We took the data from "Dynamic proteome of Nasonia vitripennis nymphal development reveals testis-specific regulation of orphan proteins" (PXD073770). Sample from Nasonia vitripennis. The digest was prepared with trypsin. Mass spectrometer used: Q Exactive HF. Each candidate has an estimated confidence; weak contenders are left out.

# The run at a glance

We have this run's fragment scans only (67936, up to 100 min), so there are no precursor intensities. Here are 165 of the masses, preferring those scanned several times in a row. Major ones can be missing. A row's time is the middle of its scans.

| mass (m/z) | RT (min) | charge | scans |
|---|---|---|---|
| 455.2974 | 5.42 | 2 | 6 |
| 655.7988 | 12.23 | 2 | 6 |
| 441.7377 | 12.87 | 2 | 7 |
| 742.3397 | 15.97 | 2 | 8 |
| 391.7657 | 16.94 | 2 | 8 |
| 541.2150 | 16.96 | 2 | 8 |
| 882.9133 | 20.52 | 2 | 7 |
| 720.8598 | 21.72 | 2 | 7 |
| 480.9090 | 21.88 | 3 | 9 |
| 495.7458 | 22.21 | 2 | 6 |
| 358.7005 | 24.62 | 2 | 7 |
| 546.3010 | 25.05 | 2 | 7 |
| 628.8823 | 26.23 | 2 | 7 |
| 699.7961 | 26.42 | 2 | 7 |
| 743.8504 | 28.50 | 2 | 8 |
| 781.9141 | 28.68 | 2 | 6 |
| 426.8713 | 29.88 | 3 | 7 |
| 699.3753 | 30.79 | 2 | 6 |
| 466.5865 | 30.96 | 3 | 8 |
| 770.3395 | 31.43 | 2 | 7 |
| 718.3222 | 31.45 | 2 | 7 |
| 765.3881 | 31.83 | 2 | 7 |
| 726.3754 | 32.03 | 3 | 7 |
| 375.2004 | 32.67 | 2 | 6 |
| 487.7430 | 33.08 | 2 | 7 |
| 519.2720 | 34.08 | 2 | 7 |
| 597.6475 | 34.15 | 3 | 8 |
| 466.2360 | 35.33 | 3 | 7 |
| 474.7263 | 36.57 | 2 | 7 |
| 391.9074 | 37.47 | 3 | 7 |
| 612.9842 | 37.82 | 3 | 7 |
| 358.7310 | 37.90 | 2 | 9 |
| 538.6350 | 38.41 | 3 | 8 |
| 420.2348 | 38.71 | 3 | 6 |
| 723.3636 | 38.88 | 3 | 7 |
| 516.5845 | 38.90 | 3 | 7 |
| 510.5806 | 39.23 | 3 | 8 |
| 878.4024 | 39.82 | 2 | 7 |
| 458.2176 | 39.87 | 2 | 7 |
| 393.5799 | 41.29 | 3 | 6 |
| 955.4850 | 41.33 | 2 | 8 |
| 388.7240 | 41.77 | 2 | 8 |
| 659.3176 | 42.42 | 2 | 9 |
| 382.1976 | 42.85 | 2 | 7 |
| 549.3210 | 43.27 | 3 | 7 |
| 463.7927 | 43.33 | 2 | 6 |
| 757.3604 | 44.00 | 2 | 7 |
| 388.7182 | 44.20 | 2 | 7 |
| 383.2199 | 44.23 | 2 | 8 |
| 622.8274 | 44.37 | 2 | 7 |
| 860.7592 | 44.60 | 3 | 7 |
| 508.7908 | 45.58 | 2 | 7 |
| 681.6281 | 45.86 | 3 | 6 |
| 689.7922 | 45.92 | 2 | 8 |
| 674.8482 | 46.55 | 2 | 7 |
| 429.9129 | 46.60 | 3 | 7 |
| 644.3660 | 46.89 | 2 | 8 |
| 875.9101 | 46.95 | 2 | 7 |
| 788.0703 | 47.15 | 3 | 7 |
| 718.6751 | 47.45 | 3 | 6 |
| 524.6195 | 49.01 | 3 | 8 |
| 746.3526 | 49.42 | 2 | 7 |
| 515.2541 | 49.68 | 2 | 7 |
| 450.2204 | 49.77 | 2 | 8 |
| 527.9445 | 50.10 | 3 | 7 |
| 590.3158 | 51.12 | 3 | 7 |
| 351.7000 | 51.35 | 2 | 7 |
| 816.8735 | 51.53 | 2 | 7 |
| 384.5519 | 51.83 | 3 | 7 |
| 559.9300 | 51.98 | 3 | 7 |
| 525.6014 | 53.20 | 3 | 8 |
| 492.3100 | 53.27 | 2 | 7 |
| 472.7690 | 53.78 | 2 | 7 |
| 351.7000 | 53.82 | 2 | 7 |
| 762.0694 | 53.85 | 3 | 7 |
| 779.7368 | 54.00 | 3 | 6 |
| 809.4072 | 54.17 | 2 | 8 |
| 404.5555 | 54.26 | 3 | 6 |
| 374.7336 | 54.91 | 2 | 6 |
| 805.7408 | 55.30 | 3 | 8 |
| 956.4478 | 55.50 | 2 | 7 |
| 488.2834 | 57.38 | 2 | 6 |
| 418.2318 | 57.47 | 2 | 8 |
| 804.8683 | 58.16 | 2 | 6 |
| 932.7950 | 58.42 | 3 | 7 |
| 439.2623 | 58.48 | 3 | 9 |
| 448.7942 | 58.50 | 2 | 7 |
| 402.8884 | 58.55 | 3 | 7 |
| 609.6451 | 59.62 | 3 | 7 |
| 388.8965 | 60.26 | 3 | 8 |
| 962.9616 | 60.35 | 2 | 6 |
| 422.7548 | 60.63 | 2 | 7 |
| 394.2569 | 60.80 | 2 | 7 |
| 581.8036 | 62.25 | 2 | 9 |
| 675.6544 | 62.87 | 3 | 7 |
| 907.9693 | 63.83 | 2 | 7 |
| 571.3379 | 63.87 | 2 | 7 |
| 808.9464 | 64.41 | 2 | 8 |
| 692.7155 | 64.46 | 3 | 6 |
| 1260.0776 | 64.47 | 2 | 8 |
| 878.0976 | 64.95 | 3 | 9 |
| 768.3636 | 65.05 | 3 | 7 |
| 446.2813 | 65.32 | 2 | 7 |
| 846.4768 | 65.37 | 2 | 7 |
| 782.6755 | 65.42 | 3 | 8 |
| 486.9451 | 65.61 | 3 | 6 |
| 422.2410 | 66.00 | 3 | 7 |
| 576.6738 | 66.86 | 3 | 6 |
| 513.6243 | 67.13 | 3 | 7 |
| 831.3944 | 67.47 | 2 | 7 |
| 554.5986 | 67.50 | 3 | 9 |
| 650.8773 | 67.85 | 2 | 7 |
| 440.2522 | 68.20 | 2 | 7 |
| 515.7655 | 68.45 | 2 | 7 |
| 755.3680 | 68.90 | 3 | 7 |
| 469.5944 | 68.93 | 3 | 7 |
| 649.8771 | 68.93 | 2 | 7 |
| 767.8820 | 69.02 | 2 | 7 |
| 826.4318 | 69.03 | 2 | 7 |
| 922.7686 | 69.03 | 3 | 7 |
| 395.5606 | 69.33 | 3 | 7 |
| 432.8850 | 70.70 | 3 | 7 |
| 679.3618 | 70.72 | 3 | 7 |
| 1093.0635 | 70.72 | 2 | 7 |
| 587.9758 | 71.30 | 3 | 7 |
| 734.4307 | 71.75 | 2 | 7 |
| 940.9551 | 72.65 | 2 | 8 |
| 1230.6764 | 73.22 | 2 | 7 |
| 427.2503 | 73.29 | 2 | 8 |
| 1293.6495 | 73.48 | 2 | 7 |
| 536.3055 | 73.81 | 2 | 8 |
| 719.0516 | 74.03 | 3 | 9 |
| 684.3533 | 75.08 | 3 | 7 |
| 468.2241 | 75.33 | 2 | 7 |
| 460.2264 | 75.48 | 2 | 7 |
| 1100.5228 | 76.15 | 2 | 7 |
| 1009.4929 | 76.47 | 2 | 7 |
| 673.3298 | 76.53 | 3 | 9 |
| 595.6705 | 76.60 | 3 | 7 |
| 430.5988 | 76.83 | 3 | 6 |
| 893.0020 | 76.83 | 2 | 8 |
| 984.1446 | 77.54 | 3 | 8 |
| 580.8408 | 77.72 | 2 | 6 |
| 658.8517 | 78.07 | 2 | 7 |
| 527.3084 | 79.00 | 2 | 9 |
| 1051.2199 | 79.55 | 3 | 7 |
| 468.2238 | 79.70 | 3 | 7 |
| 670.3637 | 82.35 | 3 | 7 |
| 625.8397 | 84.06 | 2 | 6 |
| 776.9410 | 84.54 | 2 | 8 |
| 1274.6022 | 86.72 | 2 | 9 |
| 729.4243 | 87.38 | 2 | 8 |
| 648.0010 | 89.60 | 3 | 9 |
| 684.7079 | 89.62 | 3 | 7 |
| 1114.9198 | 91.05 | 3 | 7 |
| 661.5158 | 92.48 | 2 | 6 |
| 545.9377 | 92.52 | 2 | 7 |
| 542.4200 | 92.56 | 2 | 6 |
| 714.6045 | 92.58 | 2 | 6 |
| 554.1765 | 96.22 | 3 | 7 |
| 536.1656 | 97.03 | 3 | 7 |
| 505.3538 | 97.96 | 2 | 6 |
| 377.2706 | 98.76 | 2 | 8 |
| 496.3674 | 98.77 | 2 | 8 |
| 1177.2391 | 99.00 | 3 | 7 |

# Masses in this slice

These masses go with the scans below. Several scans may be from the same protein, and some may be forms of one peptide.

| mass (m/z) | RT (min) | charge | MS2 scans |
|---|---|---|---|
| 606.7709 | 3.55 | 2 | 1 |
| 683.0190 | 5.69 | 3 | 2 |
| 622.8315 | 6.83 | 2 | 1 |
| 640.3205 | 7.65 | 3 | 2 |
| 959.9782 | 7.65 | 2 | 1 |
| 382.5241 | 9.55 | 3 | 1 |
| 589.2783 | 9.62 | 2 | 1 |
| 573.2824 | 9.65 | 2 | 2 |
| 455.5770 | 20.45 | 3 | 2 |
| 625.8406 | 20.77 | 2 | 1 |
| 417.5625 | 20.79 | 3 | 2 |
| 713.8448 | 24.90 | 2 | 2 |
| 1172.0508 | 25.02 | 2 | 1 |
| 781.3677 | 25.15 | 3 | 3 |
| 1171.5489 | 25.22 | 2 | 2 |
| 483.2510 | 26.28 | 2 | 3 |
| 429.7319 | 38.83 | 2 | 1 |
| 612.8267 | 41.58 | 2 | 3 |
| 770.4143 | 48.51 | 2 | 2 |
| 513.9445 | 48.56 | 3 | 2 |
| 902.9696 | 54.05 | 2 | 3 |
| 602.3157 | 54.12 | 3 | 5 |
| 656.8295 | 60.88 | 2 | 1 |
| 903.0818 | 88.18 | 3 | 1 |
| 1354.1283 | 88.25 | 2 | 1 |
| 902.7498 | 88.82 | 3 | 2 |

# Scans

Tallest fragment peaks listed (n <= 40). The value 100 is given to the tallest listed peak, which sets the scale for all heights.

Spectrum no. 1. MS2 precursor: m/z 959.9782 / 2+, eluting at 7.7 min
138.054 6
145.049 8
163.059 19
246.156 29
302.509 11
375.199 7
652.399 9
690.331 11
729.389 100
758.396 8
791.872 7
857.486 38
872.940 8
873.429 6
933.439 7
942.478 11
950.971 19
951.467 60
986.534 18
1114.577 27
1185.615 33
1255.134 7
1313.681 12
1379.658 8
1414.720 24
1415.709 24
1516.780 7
Proposed sequence: SSTQTTQAQEKPKEEAR (confidence 99%)
From: Spectrin beta chain (A0A7M7QK87)
Annotated peaks: 246.156 is y2; 375.199 is y3; 729.389 is y6; 857.486 is y7; 986.534 is y8; 1114.577 is y9; 1185.615 is y10; 1313.681 is y11; 1414.720 is y12; 758.396 is y13++; 872.940 is y15++; 933.439 is b9; 1415.709 is b13; 950.971 is p-H2O++; 951.467 is p-NH3++

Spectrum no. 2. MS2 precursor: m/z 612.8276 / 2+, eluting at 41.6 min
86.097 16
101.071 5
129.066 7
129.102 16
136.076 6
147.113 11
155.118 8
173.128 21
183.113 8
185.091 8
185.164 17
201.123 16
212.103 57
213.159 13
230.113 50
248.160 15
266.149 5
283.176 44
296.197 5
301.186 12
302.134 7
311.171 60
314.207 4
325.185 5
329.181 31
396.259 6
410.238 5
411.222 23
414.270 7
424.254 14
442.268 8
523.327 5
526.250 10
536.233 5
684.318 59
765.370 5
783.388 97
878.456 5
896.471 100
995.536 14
Proposed sequence: GATVIVASDYTK (confidence 99%)
From: Spectrin beta chain (A0A7M7QK87)
Annotated peaks: 147.113 is y1; 248.160 is y2; 411.222 is y3; 526.250 is y4; 684.318 is y6; 783.388 is y7; 896.471 is y8; 995.536 is y9; 129.066 is b2; 230.113 is b3; 329.181 is b4; 442.268 is b5; 129.102 is y1-H2O; 765.370 is y7-H2O; 878.456 is y8-H2O; 212.103 is b3-H2O; 311.171 is b4-H2O; 424.254 is b5-H2O; 523.327 is b6-H2O; 101.071 is a2; 301.186 is a4; 414.270 is a5; 173.128 is int(TV-CO); 183.113 is int(TV-H2O); 185.164 is int(VI-CO); 201.123 is int(TV); 213.159 is int(VI); 296.197 is int(TVI-H2O); 314.207 is int(TVI); 86.097 is imm L/I; 136.076 is imm Y

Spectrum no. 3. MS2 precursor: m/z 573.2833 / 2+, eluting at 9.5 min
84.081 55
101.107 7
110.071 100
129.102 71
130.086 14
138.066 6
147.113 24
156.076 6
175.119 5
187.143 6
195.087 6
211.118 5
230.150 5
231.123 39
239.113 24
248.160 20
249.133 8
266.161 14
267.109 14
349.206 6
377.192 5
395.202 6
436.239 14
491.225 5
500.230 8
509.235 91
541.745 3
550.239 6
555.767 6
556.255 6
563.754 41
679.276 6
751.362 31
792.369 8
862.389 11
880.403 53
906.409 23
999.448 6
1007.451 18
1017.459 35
Proposed sequence: KHEWESTTK (confidence 99%)
From: Spectrin beta chain (A0A7M7QK87)
Annotated peaks: 147.113 is y1; 248.160 is y2; 349.206 is y3; 436.239 is y4; 751.362 is y6; 880.403 is y7; 1017.459 is y8; 509.235 is y8++; 266.161 is b2; 395.202 is b3; 999.448 is b8; 500.230 is b8++; 129.102 is y1-H2O; 130.086 is y1-NH3; 230.150 is y2-H2O; 862.389 is y7-H2O; 249.133 is b2-NH3; 377.192 is b3-H2O; 491.225 is b8-H2O++; 101.107 is a1; 267.109 is int(HE); 84.081 is imm K-NH3; 110.071 is imm H
Likely interfering peptide: HTNLEQC(cam)SR, charge 2, m/z 572.76; its peaks: 175.119 is y1; 239.113 is b2; 550.239 is y4; 792.369 is y6; 906.409 is y7; 1007.451 is y8

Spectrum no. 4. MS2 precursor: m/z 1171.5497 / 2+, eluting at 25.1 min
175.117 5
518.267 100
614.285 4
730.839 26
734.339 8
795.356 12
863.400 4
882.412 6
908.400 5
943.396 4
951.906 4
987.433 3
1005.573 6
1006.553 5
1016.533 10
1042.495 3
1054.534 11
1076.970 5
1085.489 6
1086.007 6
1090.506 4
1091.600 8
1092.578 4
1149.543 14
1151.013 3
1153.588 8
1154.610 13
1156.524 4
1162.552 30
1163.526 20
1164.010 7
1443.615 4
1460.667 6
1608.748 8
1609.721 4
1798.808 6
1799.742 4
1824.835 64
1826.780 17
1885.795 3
Proposed sequence: ATPVASPEEPSGERAETDGAQSR (confidence 99%)
From: Spectrin beta chain (A0A7M7QK87)
Annotated peaks: 175.117 is y1; 518.267 is y5; 734.339 is y7; 863.400 is y8; 1090.506 is y10; 1460.667 is y14; 730.839 is y14++; 795.356 is y15++; 908.400 is y17++; 951.906 is y18++; 987.433 is y19++; 1085.489 is y21++; 882.412 is b9; 1608.748 is b16; 1824.835 is b18; 1443.615 is y14-NH3; 1798.808 is y17-NH3; 1885.795 is y18-NH3; 943.396 is y18-NH3++; 1076.970 is y21-NH3++; 1162.552 is p-H2O++

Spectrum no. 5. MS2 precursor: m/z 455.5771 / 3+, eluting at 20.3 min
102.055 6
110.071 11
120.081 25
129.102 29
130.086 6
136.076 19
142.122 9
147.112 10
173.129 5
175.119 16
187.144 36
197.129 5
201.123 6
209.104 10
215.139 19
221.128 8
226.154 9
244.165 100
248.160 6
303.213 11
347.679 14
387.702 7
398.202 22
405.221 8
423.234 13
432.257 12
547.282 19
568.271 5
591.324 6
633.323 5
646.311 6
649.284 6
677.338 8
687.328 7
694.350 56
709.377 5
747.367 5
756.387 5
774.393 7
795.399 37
Proposed sequence: AHTLPAPTQAETK (confidence 99%)
From: Spectrin beta chain (A0A7M7QK87)
Annotated peaks: 147.112 is y1; 248.160 is y2; 677.338 is y6; 774.393 is y7; 387.702 is y7++; 209.104 is b2; 423.234 is b4; 591.324 is b6; 129.102 is y1-H2O; 130.086 is y1-NH3; 756.387 is y7-H2O; 405.221 is b4-H2O; 102.055 is imm E; 110.071 is imm H

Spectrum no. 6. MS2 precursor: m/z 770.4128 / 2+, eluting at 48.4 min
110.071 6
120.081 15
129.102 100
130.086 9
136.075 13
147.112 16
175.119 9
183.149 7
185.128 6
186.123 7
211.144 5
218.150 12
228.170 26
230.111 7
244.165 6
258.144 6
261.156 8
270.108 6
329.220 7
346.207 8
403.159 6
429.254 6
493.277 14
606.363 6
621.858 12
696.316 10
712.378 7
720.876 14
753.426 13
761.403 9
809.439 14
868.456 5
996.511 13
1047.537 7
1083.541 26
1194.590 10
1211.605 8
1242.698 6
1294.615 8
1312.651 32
Proposed sequence: VKTQSGADFLFQAK (confidence 99%)
From: Spectrin beta chain (A0A7M7QK87)
Annotated peaks: 147.112 is y1; 218.150 is y2; 346.207 is y3; 493.277 is y4; 606.363 is y5; 753.426 is y6; 868.456 is y7; 996.511 is y9; 1083.541 is y10; 1211.605 is y11; 1312.651 is y12; 720.876 is y13++; 228.170 is b2; 329.220 is b3; 1047.537 is b10; 129.102 is y1-H2O; 130.086 is y1-NH3; 1194.590 is y11-NH3; 211.144 is b2-NH3; 761.403 is p-H2O++; 230.111 is int(TQ); 120.081 is imm F

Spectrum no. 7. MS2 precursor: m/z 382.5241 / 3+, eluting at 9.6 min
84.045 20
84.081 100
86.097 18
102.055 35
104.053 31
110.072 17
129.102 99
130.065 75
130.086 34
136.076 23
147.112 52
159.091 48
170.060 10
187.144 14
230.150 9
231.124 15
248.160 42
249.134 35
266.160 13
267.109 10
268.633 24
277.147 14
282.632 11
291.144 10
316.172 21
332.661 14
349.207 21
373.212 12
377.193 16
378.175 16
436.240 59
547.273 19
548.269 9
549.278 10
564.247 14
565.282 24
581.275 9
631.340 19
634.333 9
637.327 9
The same neutral mass as scan 3, at another charge and at about the same time. Recurring here: that scan's b2, y1, y2, y3 and y4.
Proposed sequence: KHEWESTTK (confidence 99%)
From: Spectrin beta chain (A0A7M7QK87)
Annotated peaks: 147.112 is y1; 248.160 is y2; 349.207 is y3; 436.240 is y4; 565.282 is y5; 266.160 is b2; 581.275 is b4; 291.144 is b4++; 129.102 is y1-H2O; 130.086 is y1-NH3; 230.150 is y2-H2O; 547.273 is y5-H2O; 249.134 is b2-NH3; 377.193 is b3-H2O; 378.175 is b3-NH3; 282.632 is b4-NH3++; 267.109 is int(HE); 84.045 is imm E-H2O; 84.081 is imm K-NH3; 102.055 is imm E; 110.072 is imm H; 159.091 is imm W

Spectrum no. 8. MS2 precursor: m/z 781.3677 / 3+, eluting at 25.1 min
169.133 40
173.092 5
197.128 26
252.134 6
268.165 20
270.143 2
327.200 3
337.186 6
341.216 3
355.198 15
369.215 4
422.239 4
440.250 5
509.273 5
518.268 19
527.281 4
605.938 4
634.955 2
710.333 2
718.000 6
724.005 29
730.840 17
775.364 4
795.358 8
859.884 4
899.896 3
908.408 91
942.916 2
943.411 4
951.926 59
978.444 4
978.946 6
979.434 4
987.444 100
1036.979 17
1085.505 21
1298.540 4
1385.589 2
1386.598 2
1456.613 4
Same neutral mass as scan 4, in a different charge state and at about the same time. Recurring here: that scan's y5, y14++, y15++, y17++, y18++, y19++ and y21++.
Proposed sequence: ATPVASPEEPSGERAETDGAQSR (confidence 90%)
From: Spectrin beta chain (A0A7M7QK87)
Annotated peaks: 518.268 is y5; 730.840 is y14++; 795.358 is y15++; 859.884 is y16++; 908.408 is y17++; 951.926 is y18++; 987.444 is y19++; 1036.979 is y20++; 1085.505 is y21++; 724.005 is y21+++; 173.092 is b2; 270.143 is b3; 369.215 is b4; 440.250 is b5; 527.281 is b6; 899.896 is y17-NH3++; 942.916 is y18-H2O++; 943.411 is y18-NH3++; 978.444 is y19-H2O++; 252.134 is b3-H2O; 422.239 is b5-H2O; 509.273 is b6-H2O; 341.216 is a4; 775.364 is p-H2O+++; 169.133 is int(PV-CO); 197.128 is int(PV); 268.165 is int(PVA); 355.198 is int(PVAS); 978.946 is y19-H2O++ isotope

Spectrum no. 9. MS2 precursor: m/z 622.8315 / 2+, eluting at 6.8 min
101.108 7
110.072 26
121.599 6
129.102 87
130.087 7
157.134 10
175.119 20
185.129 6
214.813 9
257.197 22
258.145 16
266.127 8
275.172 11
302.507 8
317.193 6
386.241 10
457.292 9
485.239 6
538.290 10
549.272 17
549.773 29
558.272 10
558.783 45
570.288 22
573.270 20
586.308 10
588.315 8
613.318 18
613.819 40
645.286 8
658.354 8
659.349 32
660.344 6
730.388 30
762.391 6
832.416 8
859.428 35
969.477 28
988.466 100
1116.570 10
Proposed sequence: KKEEAAAAEAAR (confidence 99%)
From: Spectrin beta chain (A0A7M7QK87)
Annotated peaks: 175.119 is y1; 317.193 is y3; 588.315 is y6; 659.349 is y7; 730.388 is y8; 859.428 is y9; 988.466 is y10; 1116.570 is y11; 558.783 is y11++; 257.197 is b2; 386.241 is b3; 549.773 is y11-H2O++; 101.108 is a1; 613.819 is p-H2O++; 258.145 is int(KE)

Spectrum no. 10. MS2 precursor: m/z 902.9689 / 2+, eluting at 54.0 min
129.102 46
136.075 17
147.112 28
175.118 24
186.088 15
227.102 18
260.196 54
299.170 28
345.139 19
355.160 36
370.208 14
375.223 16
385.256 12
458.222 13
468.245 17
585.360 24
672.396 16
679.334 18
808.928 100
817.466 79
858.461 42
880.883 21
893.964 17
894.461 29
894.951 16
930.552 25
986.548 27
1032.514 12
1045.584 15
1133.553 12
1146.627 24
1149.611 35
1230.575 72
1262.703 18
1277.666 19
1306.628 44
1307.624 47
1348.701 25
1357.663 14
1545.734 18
Proposed sequence: STPEQLYKGESPLDLK (confidence 99%)
From: Spectrin beta chain (A0A7M7QK87)
Annotated peaks: 147.112 is y1; 260.196 is y2; 375.223 is y3; 585.360 is y5; 672.396 is y6; 858.461 is y8; 986.548 is y9; 1149.611 is y10; 1262.703 is y11; 808.928 is y14++; 1133.553 is b10; 1545.734 is b14; 129.102 is y1-H2O; 893.964 is p-H2O++; 894.461 is p-NH3++; 227.102 is int(PE); 355.160 is int(PEQ); 468.245 is int(PEQL); 136.075 is imm Y

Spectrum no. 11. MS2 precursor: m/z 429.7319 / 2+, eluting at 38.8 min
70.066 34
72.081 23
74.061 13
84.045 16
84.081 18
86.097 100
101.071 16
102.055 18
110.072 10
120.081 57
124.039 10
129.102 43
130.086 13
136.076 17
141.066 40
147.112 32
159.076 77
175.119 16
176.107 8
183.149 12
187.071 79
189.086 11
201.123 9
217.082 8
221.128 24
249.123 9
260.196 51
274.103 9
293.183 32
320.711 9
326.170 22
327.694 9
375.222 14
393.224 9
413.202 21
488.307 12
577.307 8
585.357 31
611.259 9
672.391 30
Compared with scan 10, the neutral mass is about 946.47 Da lighter. Shared peaks include scan 10's y1, y2, y3, y5 and y6.
Proposed sequence: GESPLDLK (confidence 99%)
From: Spectrin beta chain (A0A7M7QK87)
Annotated peaks: 147.112 is y1; 260.196 is y2; 375.222 is y3; 488.307 is y4; 585.357 is y5; 293.183 is y5++; 672.391 is y6; 187.071 is b2; 274.103 is b3; 129.102 is y1-H2O; 130.086 is y1-NH3; 327.694 is y6-H2O++; 159.076 is a2; 189.086 is int(ES-CO); 217.082 is int(ES); 326.170 is int(PLD); 413.202 is int(SPLD); 70.066 is imm P; 84.045 is imm E-H2O; 84.081 is imm K-NH3; 86.097 is imm L/I; 102.055 is imm E

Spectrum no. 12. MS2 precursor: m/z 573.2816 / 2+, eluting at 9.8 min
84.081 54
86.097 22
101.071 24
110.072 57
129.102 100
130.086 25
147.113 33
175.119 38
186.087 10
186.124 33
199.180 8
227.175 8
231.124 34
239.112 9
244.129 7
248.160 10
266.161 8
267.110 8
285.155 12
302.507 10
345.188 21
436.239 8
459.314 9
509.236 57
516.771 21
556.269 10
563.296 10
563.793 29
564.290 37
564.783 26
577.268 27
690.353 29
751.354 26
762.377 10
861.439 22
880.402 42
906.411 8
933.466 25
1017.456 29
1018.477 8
The same neutral mass as scan 7, in a different charge state and at about the same time. The peaks in common include scan 7's b2, y1, y2 and y4.
Proposed sequence: KHEWESTTK (confidence 99%)
From: Spectrin beta chain (A0A7M7QK87)
Annotated peaks: 147.113 is y1; 248.160 is y2; 436.239 is y4; 751.354 is y6; 880.402 is y7; 1017.456 is y8; 509.236 is y8++; 266.161 is b2; 129.102 is y1-H2O; 130.086 is y1-NH3; 84.081 is imm K-NH3; 110.072 is imm H

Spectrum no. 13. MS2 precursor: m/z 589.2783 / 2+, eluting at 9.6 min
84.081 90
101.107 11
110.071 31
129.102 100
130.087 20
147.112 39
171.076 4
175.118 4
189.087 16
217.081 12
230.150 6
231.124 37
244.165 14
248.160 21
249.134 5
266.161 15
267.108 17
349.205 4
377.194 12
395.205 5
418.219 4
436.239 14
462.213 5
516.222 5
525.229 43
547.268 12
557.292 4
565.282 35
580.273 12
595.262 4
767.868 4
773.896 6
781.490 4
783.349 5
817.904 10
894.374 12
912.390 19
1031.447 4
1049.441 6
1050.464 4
Compared with scan 3, this peptide measures about 31.99 Da heavier. Recurring here: scan 3's b2, b3, y1, y2, y3 and y4. Shifted by that mass, divided by the ion's charge: scan 3's b8 to 1031.447, b8++ to 516.222, y6 to 783.349, y7 to 912.390, y8 to 1049.441.
Proposed sequence: KHEW(diox)ESTTK (confidence 90%)
From: Spectrin beta chain (A0A7M7QK87)
Annotated peaks: 147.112 is y1; 248.160 is y2; 349.205 is y3; 436.239 is y4; 565.282 is y5; 783.349 is y6; 912.390 is y7; 1049.441 is y8; 525.229 is y8++; 266.161 is b2; 395.205 is b3; 1031.447 is b8; 516.222 is b8++; 129.102 is y1-H2O; 130.087 is y1-NH3; 230.150 is y2-H2O; 547.268 is y5-H2O; 894.374 is y7-H2O; 249.134 is b2-NH3; 377.194 is b3-H2O; 595.262 is b4-H2O; 101.107 is a1; 580.273 is p-H2O++; 171.076 is int(ST-H2O); 189.087 is int(ST); 217.081 is int(ES); 267.108 is int(HE); 84.081 is imm K-NH3; 110.071 is imm H

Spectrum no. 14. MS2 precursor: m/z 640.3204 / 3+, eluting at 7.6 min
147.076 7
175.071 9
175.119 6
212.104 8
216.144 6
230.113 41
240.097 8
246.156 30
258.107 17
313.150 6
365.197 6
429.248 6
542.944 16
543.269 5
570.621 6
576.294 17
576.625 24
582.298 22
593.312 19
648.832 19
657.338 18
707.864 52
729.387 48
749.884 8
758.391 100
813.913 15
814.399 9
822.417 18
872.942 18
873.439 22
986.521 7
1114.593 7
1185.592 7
The same neutral mass as scan 1, at another charge and at about the same time. The peaks in common include scan 1's y2, y6, y8, y9, y13++ and y15++.
Proposed sequence: SSTQTTQAQEKPKEEAR (confidence 99%)
From: Spectrin beta chain (A0A7M7QK87)
Annotated peaks: 175.119 is y1; 246.156 is y2; 729.387 is y6; 365.197 is y6++; 429.248 is y7++; 986.521 is y8; 1114.593 is y9; 593.312 is y10++; 657.338 is y11++; 707.864 is y12++; 758.391 is y13++; 822.417 is y14++; 872.942 is y15++; 582.298 is y15+++; 175.071 is b2; 648.832 is y11-NH3++; 749.884 is y13-NH3++; 813.913 is y14-NH3++; 258.107 is b3-H2O; 147.076 is a2; 212.104 is int(TQ-H2O); 230.113 is int(TQ); 873.439 is y15++ isotope

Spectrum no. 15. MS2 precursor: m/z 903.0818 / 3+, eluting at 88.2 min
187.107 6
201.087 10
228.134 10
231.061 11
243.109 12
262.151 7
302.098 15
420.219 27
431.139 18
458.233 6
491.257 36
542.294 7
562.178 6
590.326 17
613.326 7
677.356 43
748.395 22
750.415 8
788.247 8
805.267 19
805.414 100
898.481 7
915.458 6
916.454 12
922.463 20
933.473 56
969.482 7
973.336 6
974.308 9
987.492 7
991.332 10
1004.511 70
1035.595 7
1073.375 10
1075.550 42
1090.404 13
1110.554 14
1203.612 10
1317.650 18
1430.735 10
Proposed sequence: DDAEMNEWVSVLNQAAQGASVAGTSR via the M+1 peak (confidence 98%)
From: Spectrin beta chain (A0A7M7QK87)
Annotated peaks: 262.151 is y2; 420.219 is y4; 491.257 is y5; 590.326 is y6; 677.356 is y7; 748.395 is y8; 805.414 is y9; 933.473 is y10; 1004.511 is y11; 1075.550 is y12; 1203.612 is y13; 1317.650 is y14; 1430.735 is y15; 231.061 is b2; 302.098 is b3; 431.139 is b4; 562.178 is b5; 805.267 is b7; 991.332 is b8; 1090.404 is b9; 915.458 is y10-H2O; 916.454 is y10-NH3; 458.233 is y10-H2O++; 987.492 is y11-NH3; 788.247 is b7-NH3; 973.336 is b8-H2O; 974.308 is b8-NH3; 1073.375 is b9-NH3; 187.107 is int(VS); 201.087 is int(AE); 228.134 is int(LN); 243.109 is int(NQ)

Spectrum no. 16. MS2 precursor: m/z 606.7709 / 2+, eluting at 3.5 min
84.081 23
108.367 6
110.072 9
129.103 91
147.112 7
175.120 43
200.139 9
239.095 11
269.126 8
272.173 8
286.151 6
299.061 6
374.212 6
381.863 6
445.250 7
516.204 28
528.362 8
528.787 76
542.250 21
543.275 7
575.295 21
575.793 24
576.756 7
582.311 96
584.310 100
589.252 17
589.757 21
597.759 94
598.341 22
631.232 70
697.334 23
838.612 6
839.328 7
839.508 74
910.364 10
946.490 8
Proposed sequence: ERDDDHAAQR (confidence 99%)
From: Spectrin beta chain (A0A7M7QK87)
Annotated peaks: 175.120 is y1; 374.212 is y3; 445.250 is y4; 582.311 is y5; 697.334 is y6; 542.250 is y9++; 286.151 is b2; 516.204 is b4; 631.232 is b5; 839.328 is b7; 910.364 is b8; 269.126 is b2-NH3; 110.072 is imm H

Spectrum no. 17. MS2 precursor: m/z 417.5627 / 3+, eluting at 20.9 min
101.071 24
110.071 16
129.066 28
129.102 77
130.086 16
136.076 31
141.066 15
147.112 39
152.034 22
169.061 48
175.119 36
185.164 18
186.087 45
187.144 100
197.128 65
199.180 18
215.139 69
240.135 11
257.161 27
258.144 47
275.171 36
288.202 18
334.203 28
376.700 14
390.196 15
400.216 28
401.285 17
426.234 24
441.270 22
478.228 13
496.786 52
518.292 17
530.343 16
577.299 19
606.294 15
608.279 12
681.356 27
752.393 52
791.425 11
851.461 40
Proposed sequence: GQTLVAYKDQK (confidence 99%)
From: Spectrin beta chain (A0A7M7QK87)
Annotated peaks: 147.112 is y1; 275.171 is y2; 390.196 is y3; 518.292 is y4; 681.356 is y5; 752.393 is y6; 376.700 is y6++; 851.461 is y7; 426.234 is y7++; 186.087 is b2; 400.216 is b4; 129.102 is y1-H2O; 130.086 is y1-NH3; 257.161 is y2-H2O; 258.144 is y2-NH3; 169.061 is b2-NH3; 478.228 is int(AYKD); 101.071 is imm Q; 136.076 is imm Y

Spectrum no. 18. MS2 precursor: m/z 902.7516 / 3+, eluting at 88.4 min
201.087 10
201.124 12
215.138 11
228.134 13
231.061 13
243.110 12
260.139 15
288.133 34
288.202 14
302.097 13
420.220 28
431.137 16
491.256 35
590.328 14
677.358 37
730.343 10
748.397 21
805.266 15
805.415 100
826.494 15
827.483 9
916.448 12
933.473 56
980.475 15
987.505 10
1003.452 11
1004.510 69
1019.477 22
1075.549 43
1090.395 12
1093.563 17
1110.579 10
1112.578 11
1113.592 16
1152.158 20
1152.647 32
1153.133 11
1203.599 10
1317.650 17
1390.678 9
Proposed sequence: DDAEMNEWVSVLNQAAQGASVAGTSR (confidence 99%)
From: Spectrin beta chain (A0A7M7QK87)
Annotated peaks: 420.220 is y4; 491.256 is y5; 590.328 is y6; 677.358 is y7; 748.397 is y8; 805.415 is y9; 933.473 is y10; 1004.510 is y11; 1075.549 is y12; 1203.599 is y13; 1317.650 is y14; 231.061 is b2; 302.097 is b3; 431.137 is b4; 805.266 is b7; 916.448 is y10-NH3; 201.087 is int(AE); 228.134 is int(LN); 243.110 is int(NQ)

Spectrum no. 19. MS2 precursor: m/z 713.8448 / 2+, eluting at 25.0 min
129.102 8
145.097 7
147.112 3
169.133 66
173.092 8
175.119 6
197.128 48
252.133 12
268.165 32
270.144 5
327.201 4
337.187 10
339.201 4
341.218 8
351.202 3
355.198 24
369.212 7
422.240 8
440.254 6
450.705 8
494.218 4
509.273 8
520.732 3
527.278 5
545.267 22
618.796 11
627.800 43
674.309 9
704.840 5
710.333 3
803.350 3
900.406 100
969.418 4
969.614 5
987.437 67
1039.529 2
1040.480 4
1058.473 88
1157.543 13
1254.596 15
Compared with scan 8, the neutral mass is about 915.41 Da lighter. The peaks in common include that scan's b2, b3, b4, b5 and b6. Moved by the same mass, divided by the ion's charge: that scan's y17++ to 450.705 (y8++ here), y18++ to 494.218 (y9++ here), y21++ to 627.800 (y12++ here).
Proposed sequence: ATPVASPEEPSGER (confidence 99%)
From: Spectrin beta chain (A0A7M7QK87)
Annotated peaks: 175.119 is y1; 545.267 is y5; 674.309 is y6; 803.350 is y7; 900.406 is y8; 450.705 is y8++; 987.437 is y9; 494.218 is y9++; 1058.473 is y10; 1157.543 is y11; 1254.596 is y12; 627.800 is y12++; 173.092 is b2; 270.144 is b3; 369.212 is b4; 440.254 is b5; 527.278 is b6; 969.418 is y9-H2O; 520.732 is y10-H2O++; 618.796 is y12-H2O++; 252.133 is b3-H2O; 351.202 is b4-H2O; 422.240 is b5-H2O; 509.273 is b6-H2O; 145.097 is a2; 341.218 is a4; 704.840 is p-H2O++; 169.133 is int(PV-CO); 197.128 is int(PV); 268.165 is int(PVA); 355.198 is int(PVAS)

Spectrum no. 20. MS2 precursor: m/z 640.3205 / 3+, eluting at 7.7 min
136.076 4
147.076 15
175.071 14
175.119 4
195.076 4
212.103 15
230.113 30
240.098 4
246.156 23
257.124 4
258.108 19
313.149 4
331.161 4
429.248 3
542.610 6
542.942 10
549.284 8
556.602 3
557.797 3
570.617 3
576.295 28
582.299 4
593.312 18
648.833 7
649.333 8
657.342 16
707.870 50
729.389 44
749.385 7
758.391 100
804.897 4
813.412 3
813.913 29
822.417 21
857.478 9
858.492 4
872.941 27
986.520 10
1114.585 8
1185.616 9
Same precursor as scan 14 and at about the same time. Recurring here: that scan's y9, y10++, y11++, y12++, y13++, y14++, y15++ and y15+++.
Proposed sequence: SSTQTTQAQEKPKEEAR (confidence 99%)
From: Spectrin beta chain (A0A7M7QK87)
Annotated peaks: 175.119 is y1; 246.156 is y2; 729.389 is y6; 857.478 is y7; 429.248 is y7++; 986.520 is y8; 1114.585 is y9; 557.797 is y9++; 1185.616 is y10; 593.312 is y10++; 657.342 is y11++; 707.870 is y12++; 758.391 is y13++; 822.417 is y14++; 872.941 is y15++; 582.299 is y15+++; 175.071 is b2; 549.284 is y9-NH3++; 648.833 is y11-NH3++; 749.385 is y13-H2O++; 813.412 is y14-H2O++; 813.913 is y14-NH3++; 258.108 is b3-H2O; 147.076 is a2; 212.103 is int(TQ-H2O); 230.113 is int(TQ); 313.149 is int(TQT-H2O); 331.161 is int(TQT); 649.333 is y11-NH3++ isotope

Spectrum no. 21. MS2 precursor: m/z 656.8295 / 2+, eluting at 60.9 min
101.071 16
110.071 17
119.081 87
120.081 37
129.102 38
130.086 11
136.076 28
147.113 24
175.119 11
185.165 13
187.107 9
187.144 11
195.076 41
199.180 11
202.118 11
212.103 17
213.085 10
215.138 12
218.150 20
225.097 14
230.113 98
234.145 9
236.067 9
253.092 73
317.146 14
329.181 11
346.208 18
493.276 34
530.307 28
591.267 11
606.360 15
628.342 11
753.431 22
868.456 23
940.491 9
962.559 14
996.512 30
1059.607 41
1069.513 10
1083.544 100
Relative to scan 6, this peptide measures about 227.17 Da lighter. The peaks in common include scan 6's y2, y3, y4, y5, y6, y7, y9 and y10.
Proposed sequence: TQSGADFLFQAK (confidence 99%)
From: Spectrin beta chain (A0A7M7QK87)
Annotated peaks: 147.113 is y1; 218.150 is y2; 346.208 is y3; 493.276 is y4; 606.360 is y5; 753.431 is y6; 868.456 is y7; 996.512 is y9; 1083.544 is y10; 230.113 is b2; 317.146 is b3; 129.102 is y1-H2O; 130.086 is y1-NH3; 329.181 is y3-NH3; 212.103 is b2-H2O; 213.085 is b2-NH3; 202.118 is a2; 101.071 is imm Q; 120.081 is imm F

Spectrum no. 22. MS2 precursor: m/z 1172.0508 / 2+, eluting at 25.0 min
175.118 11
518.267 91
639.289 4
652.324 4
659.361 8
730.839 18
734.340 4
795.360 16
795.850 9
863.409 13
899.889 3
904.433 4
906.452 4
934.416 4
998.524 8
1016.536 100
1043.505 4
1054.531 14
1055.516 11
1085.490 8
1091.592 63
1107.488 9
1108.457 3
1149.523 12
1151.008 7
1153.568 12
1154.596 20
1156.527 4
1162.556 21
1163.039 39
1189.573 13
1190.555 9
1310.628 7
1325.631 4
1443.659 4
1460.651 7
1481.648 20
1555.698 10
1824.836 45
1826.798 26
Proposed sequence: ATPVASPEEPSGERAETDGAQSR via the M+1 peak (confidence 90%)
From: Spectrin beta chain (A0A7M7QK87)
Annotated peaks: 175.118 is y1; 518.267 is y5; 734.340 is y7; 934.416 is y9; 1460.651 is y14; 730.839 is y14++; 795.360 is y15++; 1085.490 is y21++; 1824.836 is b18; 1443.659 is y14-NH3; 899.889 is y17-NH3++; 1163.039 is p-NH3++

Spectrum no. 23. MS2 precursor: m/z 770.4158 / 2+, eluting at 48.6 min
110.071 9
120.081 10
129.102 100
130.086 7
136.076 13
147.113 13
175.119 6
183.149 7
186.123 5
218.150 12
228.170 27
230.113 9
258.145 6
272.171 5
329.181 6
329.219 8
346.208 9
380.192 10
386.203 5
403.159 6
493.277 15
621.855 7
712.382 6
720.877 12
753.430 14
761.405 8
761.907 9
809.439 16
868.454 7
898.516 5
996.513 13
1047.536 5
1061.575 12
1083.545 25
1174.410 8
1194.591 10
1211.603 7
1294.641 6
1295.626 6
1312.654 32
The same precursor as scan 6 and at about the same time. Recurring here: scan 6's y4, y6, y7, y9, y10, y11, y12 and y13++.
Proposed sequence: VKTQSGADFLFQAK (confidence 99%)
From: Spectrin beta chain (A0A7M7QK87)
Annotated peaks: 147.113 is y1; 218.150 is y2; 346.208 is y3; 493.277 is y4; 753.430 is y6; 868.454 is y7; 996.513 is y9; 1083.545 is y10; 1211.603 is y11; 1312.654 is y12; 720.877 is y13++; 228.170 is b2; 329.219 is b3; 129.102 is y1-H2O; 130.086 is y1-NH3; 329.181 is y3-NH3; 1294.641 is y12-H2O; 1295.626 is y12-NH3; 761.405 is p-H2O++; 230.113 is int(TQ); 120.081 is imm F; 761.907 is p-H2O++ isotope

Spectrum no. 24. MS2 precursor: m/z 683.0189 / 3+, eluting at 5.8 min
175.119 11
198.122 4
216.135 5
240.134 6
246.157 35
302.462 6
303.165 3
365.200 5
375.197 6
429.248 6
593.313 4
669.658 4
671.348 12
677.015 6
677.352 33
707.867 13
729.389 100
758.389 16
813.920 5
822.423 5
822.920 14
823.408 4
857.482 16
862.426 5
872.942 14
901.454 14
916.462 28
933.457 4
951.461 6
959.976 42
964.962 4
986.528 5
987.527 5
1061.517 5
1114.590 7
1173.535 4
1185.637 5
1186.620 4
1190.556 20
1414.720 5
Relative to scan 1, this peptide measures about 128.09 Da heavier. Recurring here: scan 1's y6, y7, y8, y9, y10, y12, y13++ and y15++. Moved by the same mass: that scan's b9 to 1061.517 (b10 here).
Proposed sequence: KSSTQTTQAQEKPKEEAR (confidence 99%)
From: Spectrin beta chain (A0A7M7QK87)
Annotated peaks: 175.119 is y1; 246.157 is y2; 375.197 is y3; 729.389 is y6; 365.200 is y6++; 857.482 is y7; 429.248 is y7++; 986.528 is y8; 1114.590 is y9; 1185.637 is y10; 593.313 is y10++; 1414.720 is y12; 707.867 is y12++; 758.389 is y13++; 822.423 is y14++; 872.942 is y15++; 916.462 is y16++; 959.976 is y17++; 216.135 is b2; 303.165 is b3; 862.426 is b8; 933.457 is b9; 1061.517 is b10; 1190.556 is b11; 901.454 is b16++; 813.920 is y14-NH3++; 951.461 is y17-NH3++; 198.122 is b2-H2O; 1173.535 is b11-NH3; 677.015 is p-H2O+++; 677.352 is p-NH3+++; 987.527 is y8 isotope

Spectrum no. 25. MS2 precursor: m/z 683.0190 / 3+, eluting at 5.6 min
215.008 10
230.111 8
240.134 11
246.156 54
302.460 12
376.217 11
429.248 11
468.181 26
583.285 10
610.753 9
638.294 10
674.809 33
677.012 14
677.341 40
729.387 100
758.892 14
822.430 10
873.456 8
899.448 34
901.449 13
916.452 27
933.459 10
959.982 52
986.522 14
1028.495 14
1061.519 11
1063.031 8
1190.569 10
Same precursor as scan 24 and at about the same time. The peaks in common include scan 24's b16++, y2, y6, y7++, y8, y14++, y16++ and y17++.
Proposed sequence: KSSTQTTQAQEKPKEEAR (confidence 90%)
From: Spectrin beta chain (A0A7M7QK87)
Annotated peaks: 246.156 is y2; 729.387 is y6; 429.248 is y7++; 986.522 is y8; 822.430 is y14++; 916.452 is y16++; 959.982 is y17++; 933.459 is b9; 1061.519 is b10; 1190.569 is b11; 901.449 is b16++; 677.012 is p-H2O+++; 677.341 is p-NH3+++

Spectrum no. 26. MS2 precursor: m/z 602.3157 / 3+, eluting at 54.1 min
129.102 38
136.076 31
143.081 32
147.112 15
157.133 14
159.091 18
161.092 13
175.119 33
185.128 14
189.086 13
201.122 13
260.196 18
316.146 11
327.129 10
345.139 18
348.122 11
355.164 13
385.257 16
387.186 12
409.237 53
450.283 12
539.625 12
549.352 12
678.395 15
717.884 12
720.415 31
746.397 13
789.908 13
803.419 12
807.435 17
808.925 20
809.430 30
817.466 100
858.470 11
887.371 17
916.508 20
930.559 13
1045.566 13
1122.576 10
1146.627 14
Same neutral mass as scan 10, at another charge and at about the same time. Recurring here: that scan's y1, y2 and y14++.
Proposed sequence: STPEQLYKGESPLDLK (confidence 90%)
From: Spectrin beta chain (A0A7M7QK87)
Annotated peaks: 147.112 is y1; 260.196 is y2; 808.925 is y14++; 539.625 is y14+++; 189.086 is b2; 129.102 is y1-H2O; 161.092 is a2; 136.076 is imm Y; 809.430 is y14++ isotope

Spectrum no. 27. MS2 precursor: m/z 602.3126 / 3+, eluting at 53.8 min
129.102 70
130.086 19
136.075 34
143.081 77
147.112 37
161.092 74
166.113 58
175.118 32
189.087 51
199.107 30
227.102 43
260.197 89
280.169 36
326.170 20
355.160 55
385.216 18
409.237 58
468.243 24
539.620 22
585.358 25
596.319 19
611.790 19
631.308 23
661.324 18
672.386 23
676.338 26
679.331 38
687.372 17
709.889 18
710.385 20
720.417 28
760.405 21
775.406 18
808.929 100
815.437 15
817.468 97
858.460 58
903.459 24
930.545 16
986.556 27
Same neutral mass as scan 10, in a different charge state and at about the same time. Recurring here: that scan's y1, y2, y5, y6, y8, y9 and y14++.
Proposed sequence: STPEQLYKGESPLDLK (confidence 90%)
From: Spectrin beta chain (A0A7M7QK87)
Annotated peaks: 147.112 is y1; 260.197 is y2; 585.358 is y5; 672.386 is y6; 858.460 is y8; 986.556 is y9; 760.405 is y13++; 808.929 is y14++; 539.620 is y14+++; 189.087 is b2; 129.102 is y1-H2O; 130.086 is y1-NH3; 687.372 is y12-NH3++; 161.092 is a2; 596.319 is p-H2O+++; 326.170 is int(PLD); 355.160 is int(PEQ); 468.243 is int(PEQL); 631.308 is int(PEQLY); 136.075 is imm Y

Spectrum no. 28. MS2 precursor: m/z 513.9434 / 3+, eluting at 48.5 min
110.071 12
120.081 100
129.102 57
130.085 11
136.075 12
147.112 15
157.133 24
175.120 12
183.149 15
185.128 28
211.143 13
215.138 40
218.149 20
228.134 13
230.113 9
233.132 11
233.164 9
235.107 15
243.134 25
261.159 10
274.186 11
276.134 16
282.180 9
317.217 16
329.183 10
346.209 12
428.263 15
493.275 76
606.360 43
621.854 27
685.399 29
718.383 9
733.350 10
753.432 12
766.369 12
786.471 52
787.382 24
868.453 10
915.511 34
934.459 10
The same neutral mass as scan 6, at another charge and at about the same time. Shared peaks include scan 6's y1, y2, y3, y4, y5, y6 and y7.
Proposed sequence: VKTQSGADFLFQAK (confidence 99%)
From: Spectrin beta chain (A0A7M7QK87)
Annotated peaks: 147.112 is y1; 218.149 is y2; 346.209 is y3; 493.275 is y4; 606.360 is y5; 753.432 is y6; 868.453 is y7; 934.459 is b9; 129.102 is y1-H2O; 130.085 is y1-NH3; 329.183 is y3-NH3; 211.143 is b2-NH3; 230.113 is int(TQ); 233.164 is int(FL-CO); 261.159 is int(FL); 276.134 is int(FQ); 120.081 is imm F

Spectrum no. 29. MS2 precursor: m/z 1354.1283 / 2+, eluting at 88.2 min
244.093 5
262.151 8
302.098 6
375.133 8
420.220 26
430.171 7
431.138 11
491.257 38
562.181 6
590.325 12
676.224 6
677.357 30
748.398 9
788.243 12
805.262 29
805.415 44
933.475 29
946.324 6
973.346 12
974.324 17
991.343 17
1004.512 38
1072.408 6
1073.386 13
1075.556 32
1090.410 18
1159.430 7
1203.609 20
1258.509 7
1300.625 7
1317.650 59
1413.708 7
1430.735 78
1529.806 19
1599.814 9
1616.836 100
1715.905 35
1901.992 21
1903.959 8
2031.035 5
Proposed sequence: DDAEMNEWVSVLNQAAQGASVAGTSR via the M+1 peak (confidence 99%)
From: Spectrin beta chain (A0A7M7QK87)
Annotated peaks: 262.151 is y2; 420.220 is y4; 491.257 is y5; 590.325 is y6; 677.357 is y7; 748.398 is y8; 805.415 is y9; 933.475 is y10; 1004.512 is y11; 1075.556 is y12; 1203.609 is y13; 1317.650 is y14; 1430.735 is y15; 1529.806 is y16; 1616.836 is y17; 1715.905 is y18; 1901.992 is y19; 2031.035 is y20; 302.098 is b3; 431.138 is b4; 562.181 is b5; 676.224 is b6; 805.262 is b7; 991.343 is b8; 1090.410 is b9; 1300.625 is y14-NH3; 1413.708 is y15-NH3; 1599.814 is y17-NH3; 788.243 is b7-NH3; 974.324 is b8-NH3; 1072.408 is b9-H2O; 1073.386 is b9-NH3; 1159.430 is b10-H2O; 1258.509 is b11-H2O; 244.093 is int(NE); 375.133 is int(EMN); 430.171 is int(NEW)

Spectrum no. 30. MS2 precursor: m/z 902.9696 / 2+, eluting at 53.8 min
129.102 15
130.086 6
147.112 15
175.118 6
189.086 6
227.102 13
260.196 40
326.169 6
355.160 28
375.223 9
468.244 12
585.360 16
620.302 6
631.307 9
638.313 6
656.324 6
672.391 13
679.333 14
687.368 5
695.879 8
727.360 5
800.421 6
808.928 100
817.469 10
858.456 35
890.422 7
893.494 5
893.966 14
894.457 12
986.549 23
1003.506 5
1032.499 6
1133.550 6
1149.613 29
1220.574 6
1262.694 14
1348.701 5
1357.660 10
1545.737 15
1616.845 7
Same neutral mass as scan 26, in a different charge state and at about the same time. The peaks in common include scan 26's b2, y1, y2 and y14++.
Proposed sequence: STPEQLYKGESPLDLK (confidence 99%)
From: Spectrin beta chain (A0A7M7QK87)
Annotated peaks: 147.112 is y1; 260.196 is y2; 375.223 is y3; 585.360 is y5; 672.391 is y6; 858.456 is y8; 986.549 is y9; 1149.613 is y10; 1262.694 is y11; 695.879 is y12++; 1616.845 is y14; 808.928 is y14++; 189.086 is b2; 656.324 is b6; 1133.550 is b10; 1220.574 is b11; 1545.737 is b14; 129.102 is y1-H2O; 130.086 is y1-NH3; 687.368 is y12-NH3++; 800.421 is y14-NH3++; 638.313 is b6-H2O; 893.966 is p-H2O++; 894.457 is p-NH3++; 227.102 is int(PE); 326.169 is int(PLD); 355.160 is int(PEQ); 468.244 is int(PEQL); 631.307 is int(PEQLY)

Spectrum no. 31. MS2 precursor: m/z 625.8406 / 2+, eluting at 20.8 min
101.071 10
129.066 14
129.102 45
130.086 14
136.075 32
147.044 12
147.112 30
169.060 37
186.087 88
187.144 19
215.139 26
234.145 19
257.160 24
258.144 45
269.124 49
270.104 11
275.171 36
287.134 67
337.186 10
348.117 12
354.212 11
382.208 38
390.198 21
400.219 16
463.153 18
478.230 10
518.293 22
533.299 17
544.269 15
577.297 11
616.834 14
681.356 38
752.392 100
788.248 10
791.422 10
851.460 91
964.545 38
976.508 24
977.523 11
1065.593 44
Same neutral mass as scan 17, at another charge and at about the same time. Shared peaks include scan 17's b4, y1, y2, y3, y4, y5, y6 and y7.
Proposed sequence: GQTLVAYKDQK (confidence 99%)
From: Spectrin beta chain (A0A7M7QK87)
Annotated peaks: 147.112 is y1; 275.171 is y2; 390.198 is y3; 518.293 is y4; 681.356 is y5; 752.392 is y6; 851.460 is y7; 964.545 is y8; 1065.593 is y9; 533.299 is y9++; 186.087 is b2; 287.134 is b3; 400.219 is b4; 976.508 is b9; 129.102 is y1-H2O; 130.086 is y1-NH3; 257.160 is y2-H2O; 258.144 is y2-NH3; 169.060 is b2-NH3; 269.124 is b3-H2O; 382.208 is b4-H2O; 544.269 is b10-NH3++; 616.834 is p-H2O++; 187.144 is int(TL-CO); 215.139 is int(TL); 478.230 is int(AYKD); 101.071 is imm Q; 136.075 is imm Y

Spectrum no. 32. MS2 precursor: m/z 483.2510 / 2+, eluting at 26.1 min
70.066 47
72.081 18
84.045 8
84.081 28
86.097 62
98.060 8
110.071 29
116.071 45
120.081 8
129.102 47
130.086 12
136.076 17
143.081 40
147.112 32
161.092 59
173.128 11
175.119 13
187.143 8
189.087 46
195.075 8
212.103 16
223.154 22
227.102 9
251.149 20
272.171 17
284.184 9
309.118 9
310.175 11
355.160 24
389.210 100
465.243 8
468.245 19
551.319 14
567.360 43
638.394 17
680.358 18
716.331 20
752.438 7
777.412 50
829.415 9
Compared with scan 27, the neutral mass is about 839.43 Da lighter. Recurring here: that scan's b2 and y1. Moved by the same mass, divided by the ion's charge: that scan's y14++ to 389.210 (y6++ here).
Proposed sequence: STPEQLYK (confidence 99%)
From: Spectrin beta chain (A0A7M7QK87)
Annotated peaks: 147.112 is y1; 310.175 is y2; 551.319 is y4; 680.358 is y5; 777.412 is y6; 389.210 is y6++; 189.087 is b2; 129.102 is y1-H2O; 130.086 is y1-NH3; 161.092 is a2; 227.102 is int(PE); 355.160 is int(PEQ); 468.245 is int(PEQL); 70.066 is imm P; 84.045 is imm E-H2O; 84.081 is imm K-NH3; 86.097 is imm L/I; 136.076 is imm Y

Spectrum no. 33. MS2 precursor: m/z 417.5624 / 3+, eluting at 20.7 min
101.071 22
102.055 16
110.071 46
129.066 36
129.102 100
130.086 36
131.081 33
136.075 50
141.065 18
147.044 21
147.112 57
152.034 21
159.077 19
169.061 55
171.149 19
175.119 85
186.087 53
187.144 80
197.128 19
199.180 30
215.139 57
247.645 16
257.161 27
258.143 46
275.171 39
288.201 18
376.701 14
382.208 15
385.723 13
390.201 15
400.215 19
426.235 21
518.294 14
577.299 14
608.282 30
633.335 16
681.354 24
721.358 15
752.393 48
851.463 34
The same precursor as scan 17 and at about the same time. Shared peaks include that scan's y2, y3, y4, y5, y6, y6++, y7 and y7++.
Proposed sequence: GQTLVAYKDQK (confidence 99%)
From: Spectrin beta chain (A0A7M7QK87)
Annotated peaks: 147.112 is y1; 275.171 is y2; 390.201 is y3; 518.294 is y4; 681.354 is y5; 752.393 is y6; 376.701 is y6++; 851.463 is y7; 426.235 is y7++; 186.087 is b2; 400.215 is b4; 129.102 is y1-H2O; 130.086 is y1-NH3; 257.161 is y2-H2O; 258.143 is y2-NH3; 169.061 is b2-NH3; 382.208 is b4-H2O; 187.144 is int(TL-CO); 197.128 is int(TL-H2O); 215.139 is int(TL); 101.071 is imm Q; 136.075 is imm Y

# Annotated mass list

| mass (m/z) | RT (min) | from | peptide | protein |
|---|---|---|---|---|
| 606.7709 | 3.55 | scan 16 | ERDDDHAAQR | Spectrin beta chain (A0A7M7QK87) |
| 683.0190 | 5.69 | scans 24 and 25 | KSSTQTTQAQEKPKEEAR | Spectrin beta chain (A0A7M7QK87) |
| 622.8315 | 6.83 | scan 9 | KKEEAAAAEAAR | Spectrin beta chain (A0A7M7QK87) |
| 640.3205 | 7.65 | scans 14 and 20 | SSTQTTQAQEKPKEEAR | Spectrin beta chain (A0A7M7QK87) |
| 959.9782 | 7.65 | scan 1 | SSTQTTQAQEKPKEEAR | Spectrin beta chain (A0A7M7QK87) |
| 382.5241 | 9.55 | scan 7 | KHEWESTTK | Spectrin beta chain (A0A7M7QK87) |
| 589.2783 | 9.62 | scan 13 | KHEW(diox)ESTTK | Spectrin beta chain (A0A7M7QK87) |
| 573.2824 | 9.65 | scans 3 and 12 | KHEWESTTK | Spectrin beta chain (A0A7M7QK87) |
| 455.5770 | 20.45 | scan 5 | AHTLPAPTQAETK | Spectrin beta chain (A0A7M7QK87) |
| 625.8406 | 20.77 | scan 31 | GQTLVAYKDQK | Spectrin beta chain (A0A7M7QK87) |
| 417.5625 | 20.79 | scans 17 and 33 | GQTLVAYKDQK | Spectrin beta chain (A0A7M7QK87) |
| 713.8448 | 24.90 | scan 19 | ATPVASPEEPSGER | Spectrin beta chain (A0A7M7QK87) |
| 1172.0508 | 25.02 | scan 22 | ATPVASPEEPSGERAETDGAQSR via the M+1 peak | Spectrin beta chain (A0A7M7QK87) |
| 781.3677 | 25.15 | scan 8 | ATPVASPEEPSGERAETDGAQSR | Spectrin beta chain (A0A7M7QK87) |
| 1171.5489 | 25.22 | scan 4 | ATPVASPEEPSGERAETDGAQSR | Spectrin beta chain (A0A7M7QK87) |
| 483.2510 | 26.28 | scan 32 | STPEQLYK | Spectrin beta chain (A0A7M7QK87) |
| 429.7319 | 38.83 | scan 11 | GESPLDLK | Spectrin beta chain (A0A7M7QK87) |
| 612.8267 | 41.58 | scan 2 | GATVIVASDYTK | Spectrin beta chain (A0A7M7QK87) |
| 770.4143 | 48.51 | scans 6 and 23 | VKTQSGADFLFQAK | Spectrin beta chain (A0A7M7QK87) |
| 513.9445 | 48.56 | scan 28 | VKTQSGADFLFQAK | Spectrin beta chain (A0A7M7QK87) |
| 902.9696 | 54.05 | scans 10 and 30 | STPEQLYKGESPLDLK | Spectrin beta chain (A0A7M7QK87) |
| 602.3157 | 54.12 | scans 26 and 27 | STPEQLYKGESPLDLK | Spectrin beta chain (A0A7M7QK87) |
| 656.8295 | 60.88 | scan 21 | TQSGADFLFQAK | Spectrin beta chain (A0A7M7QK87) |
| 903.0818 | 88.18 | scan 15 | DDAEMNEWVSVLNQAAQGASVAGTSR via the M+1 peak | Spectrin beta chain (A0A7M7QK87) |
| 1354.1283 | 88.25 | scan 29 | DDAEMNEWVSVLNQAAQGASVAGTSR via the M+1 peak | Spectrin beta chain (A0A7M7QK87) |
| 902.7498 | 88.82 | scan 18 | DDAEMNEWVSVLNQAAQGASVAGTSR | Spectrin beta chain (A0A7M7QK87) |

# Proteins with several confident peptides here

- Scans 1, 2, 3, 4, 5, 6, 7, 8, 9, 10, 11, 12, 13, 14, 15, 16, 17, 18, 19, 20, 21, 22, 23, 24, 25, 26, 27, 28, 29, 30, 31, 32 and 33: 16 peptides of Spectrin beta chain (A0A7M7QK87). These scans cover residues 2100-2111, 2115-2165, 2179-2187, 2203-2213, 2217-2244 and 2251-2303 of its 2313 residues.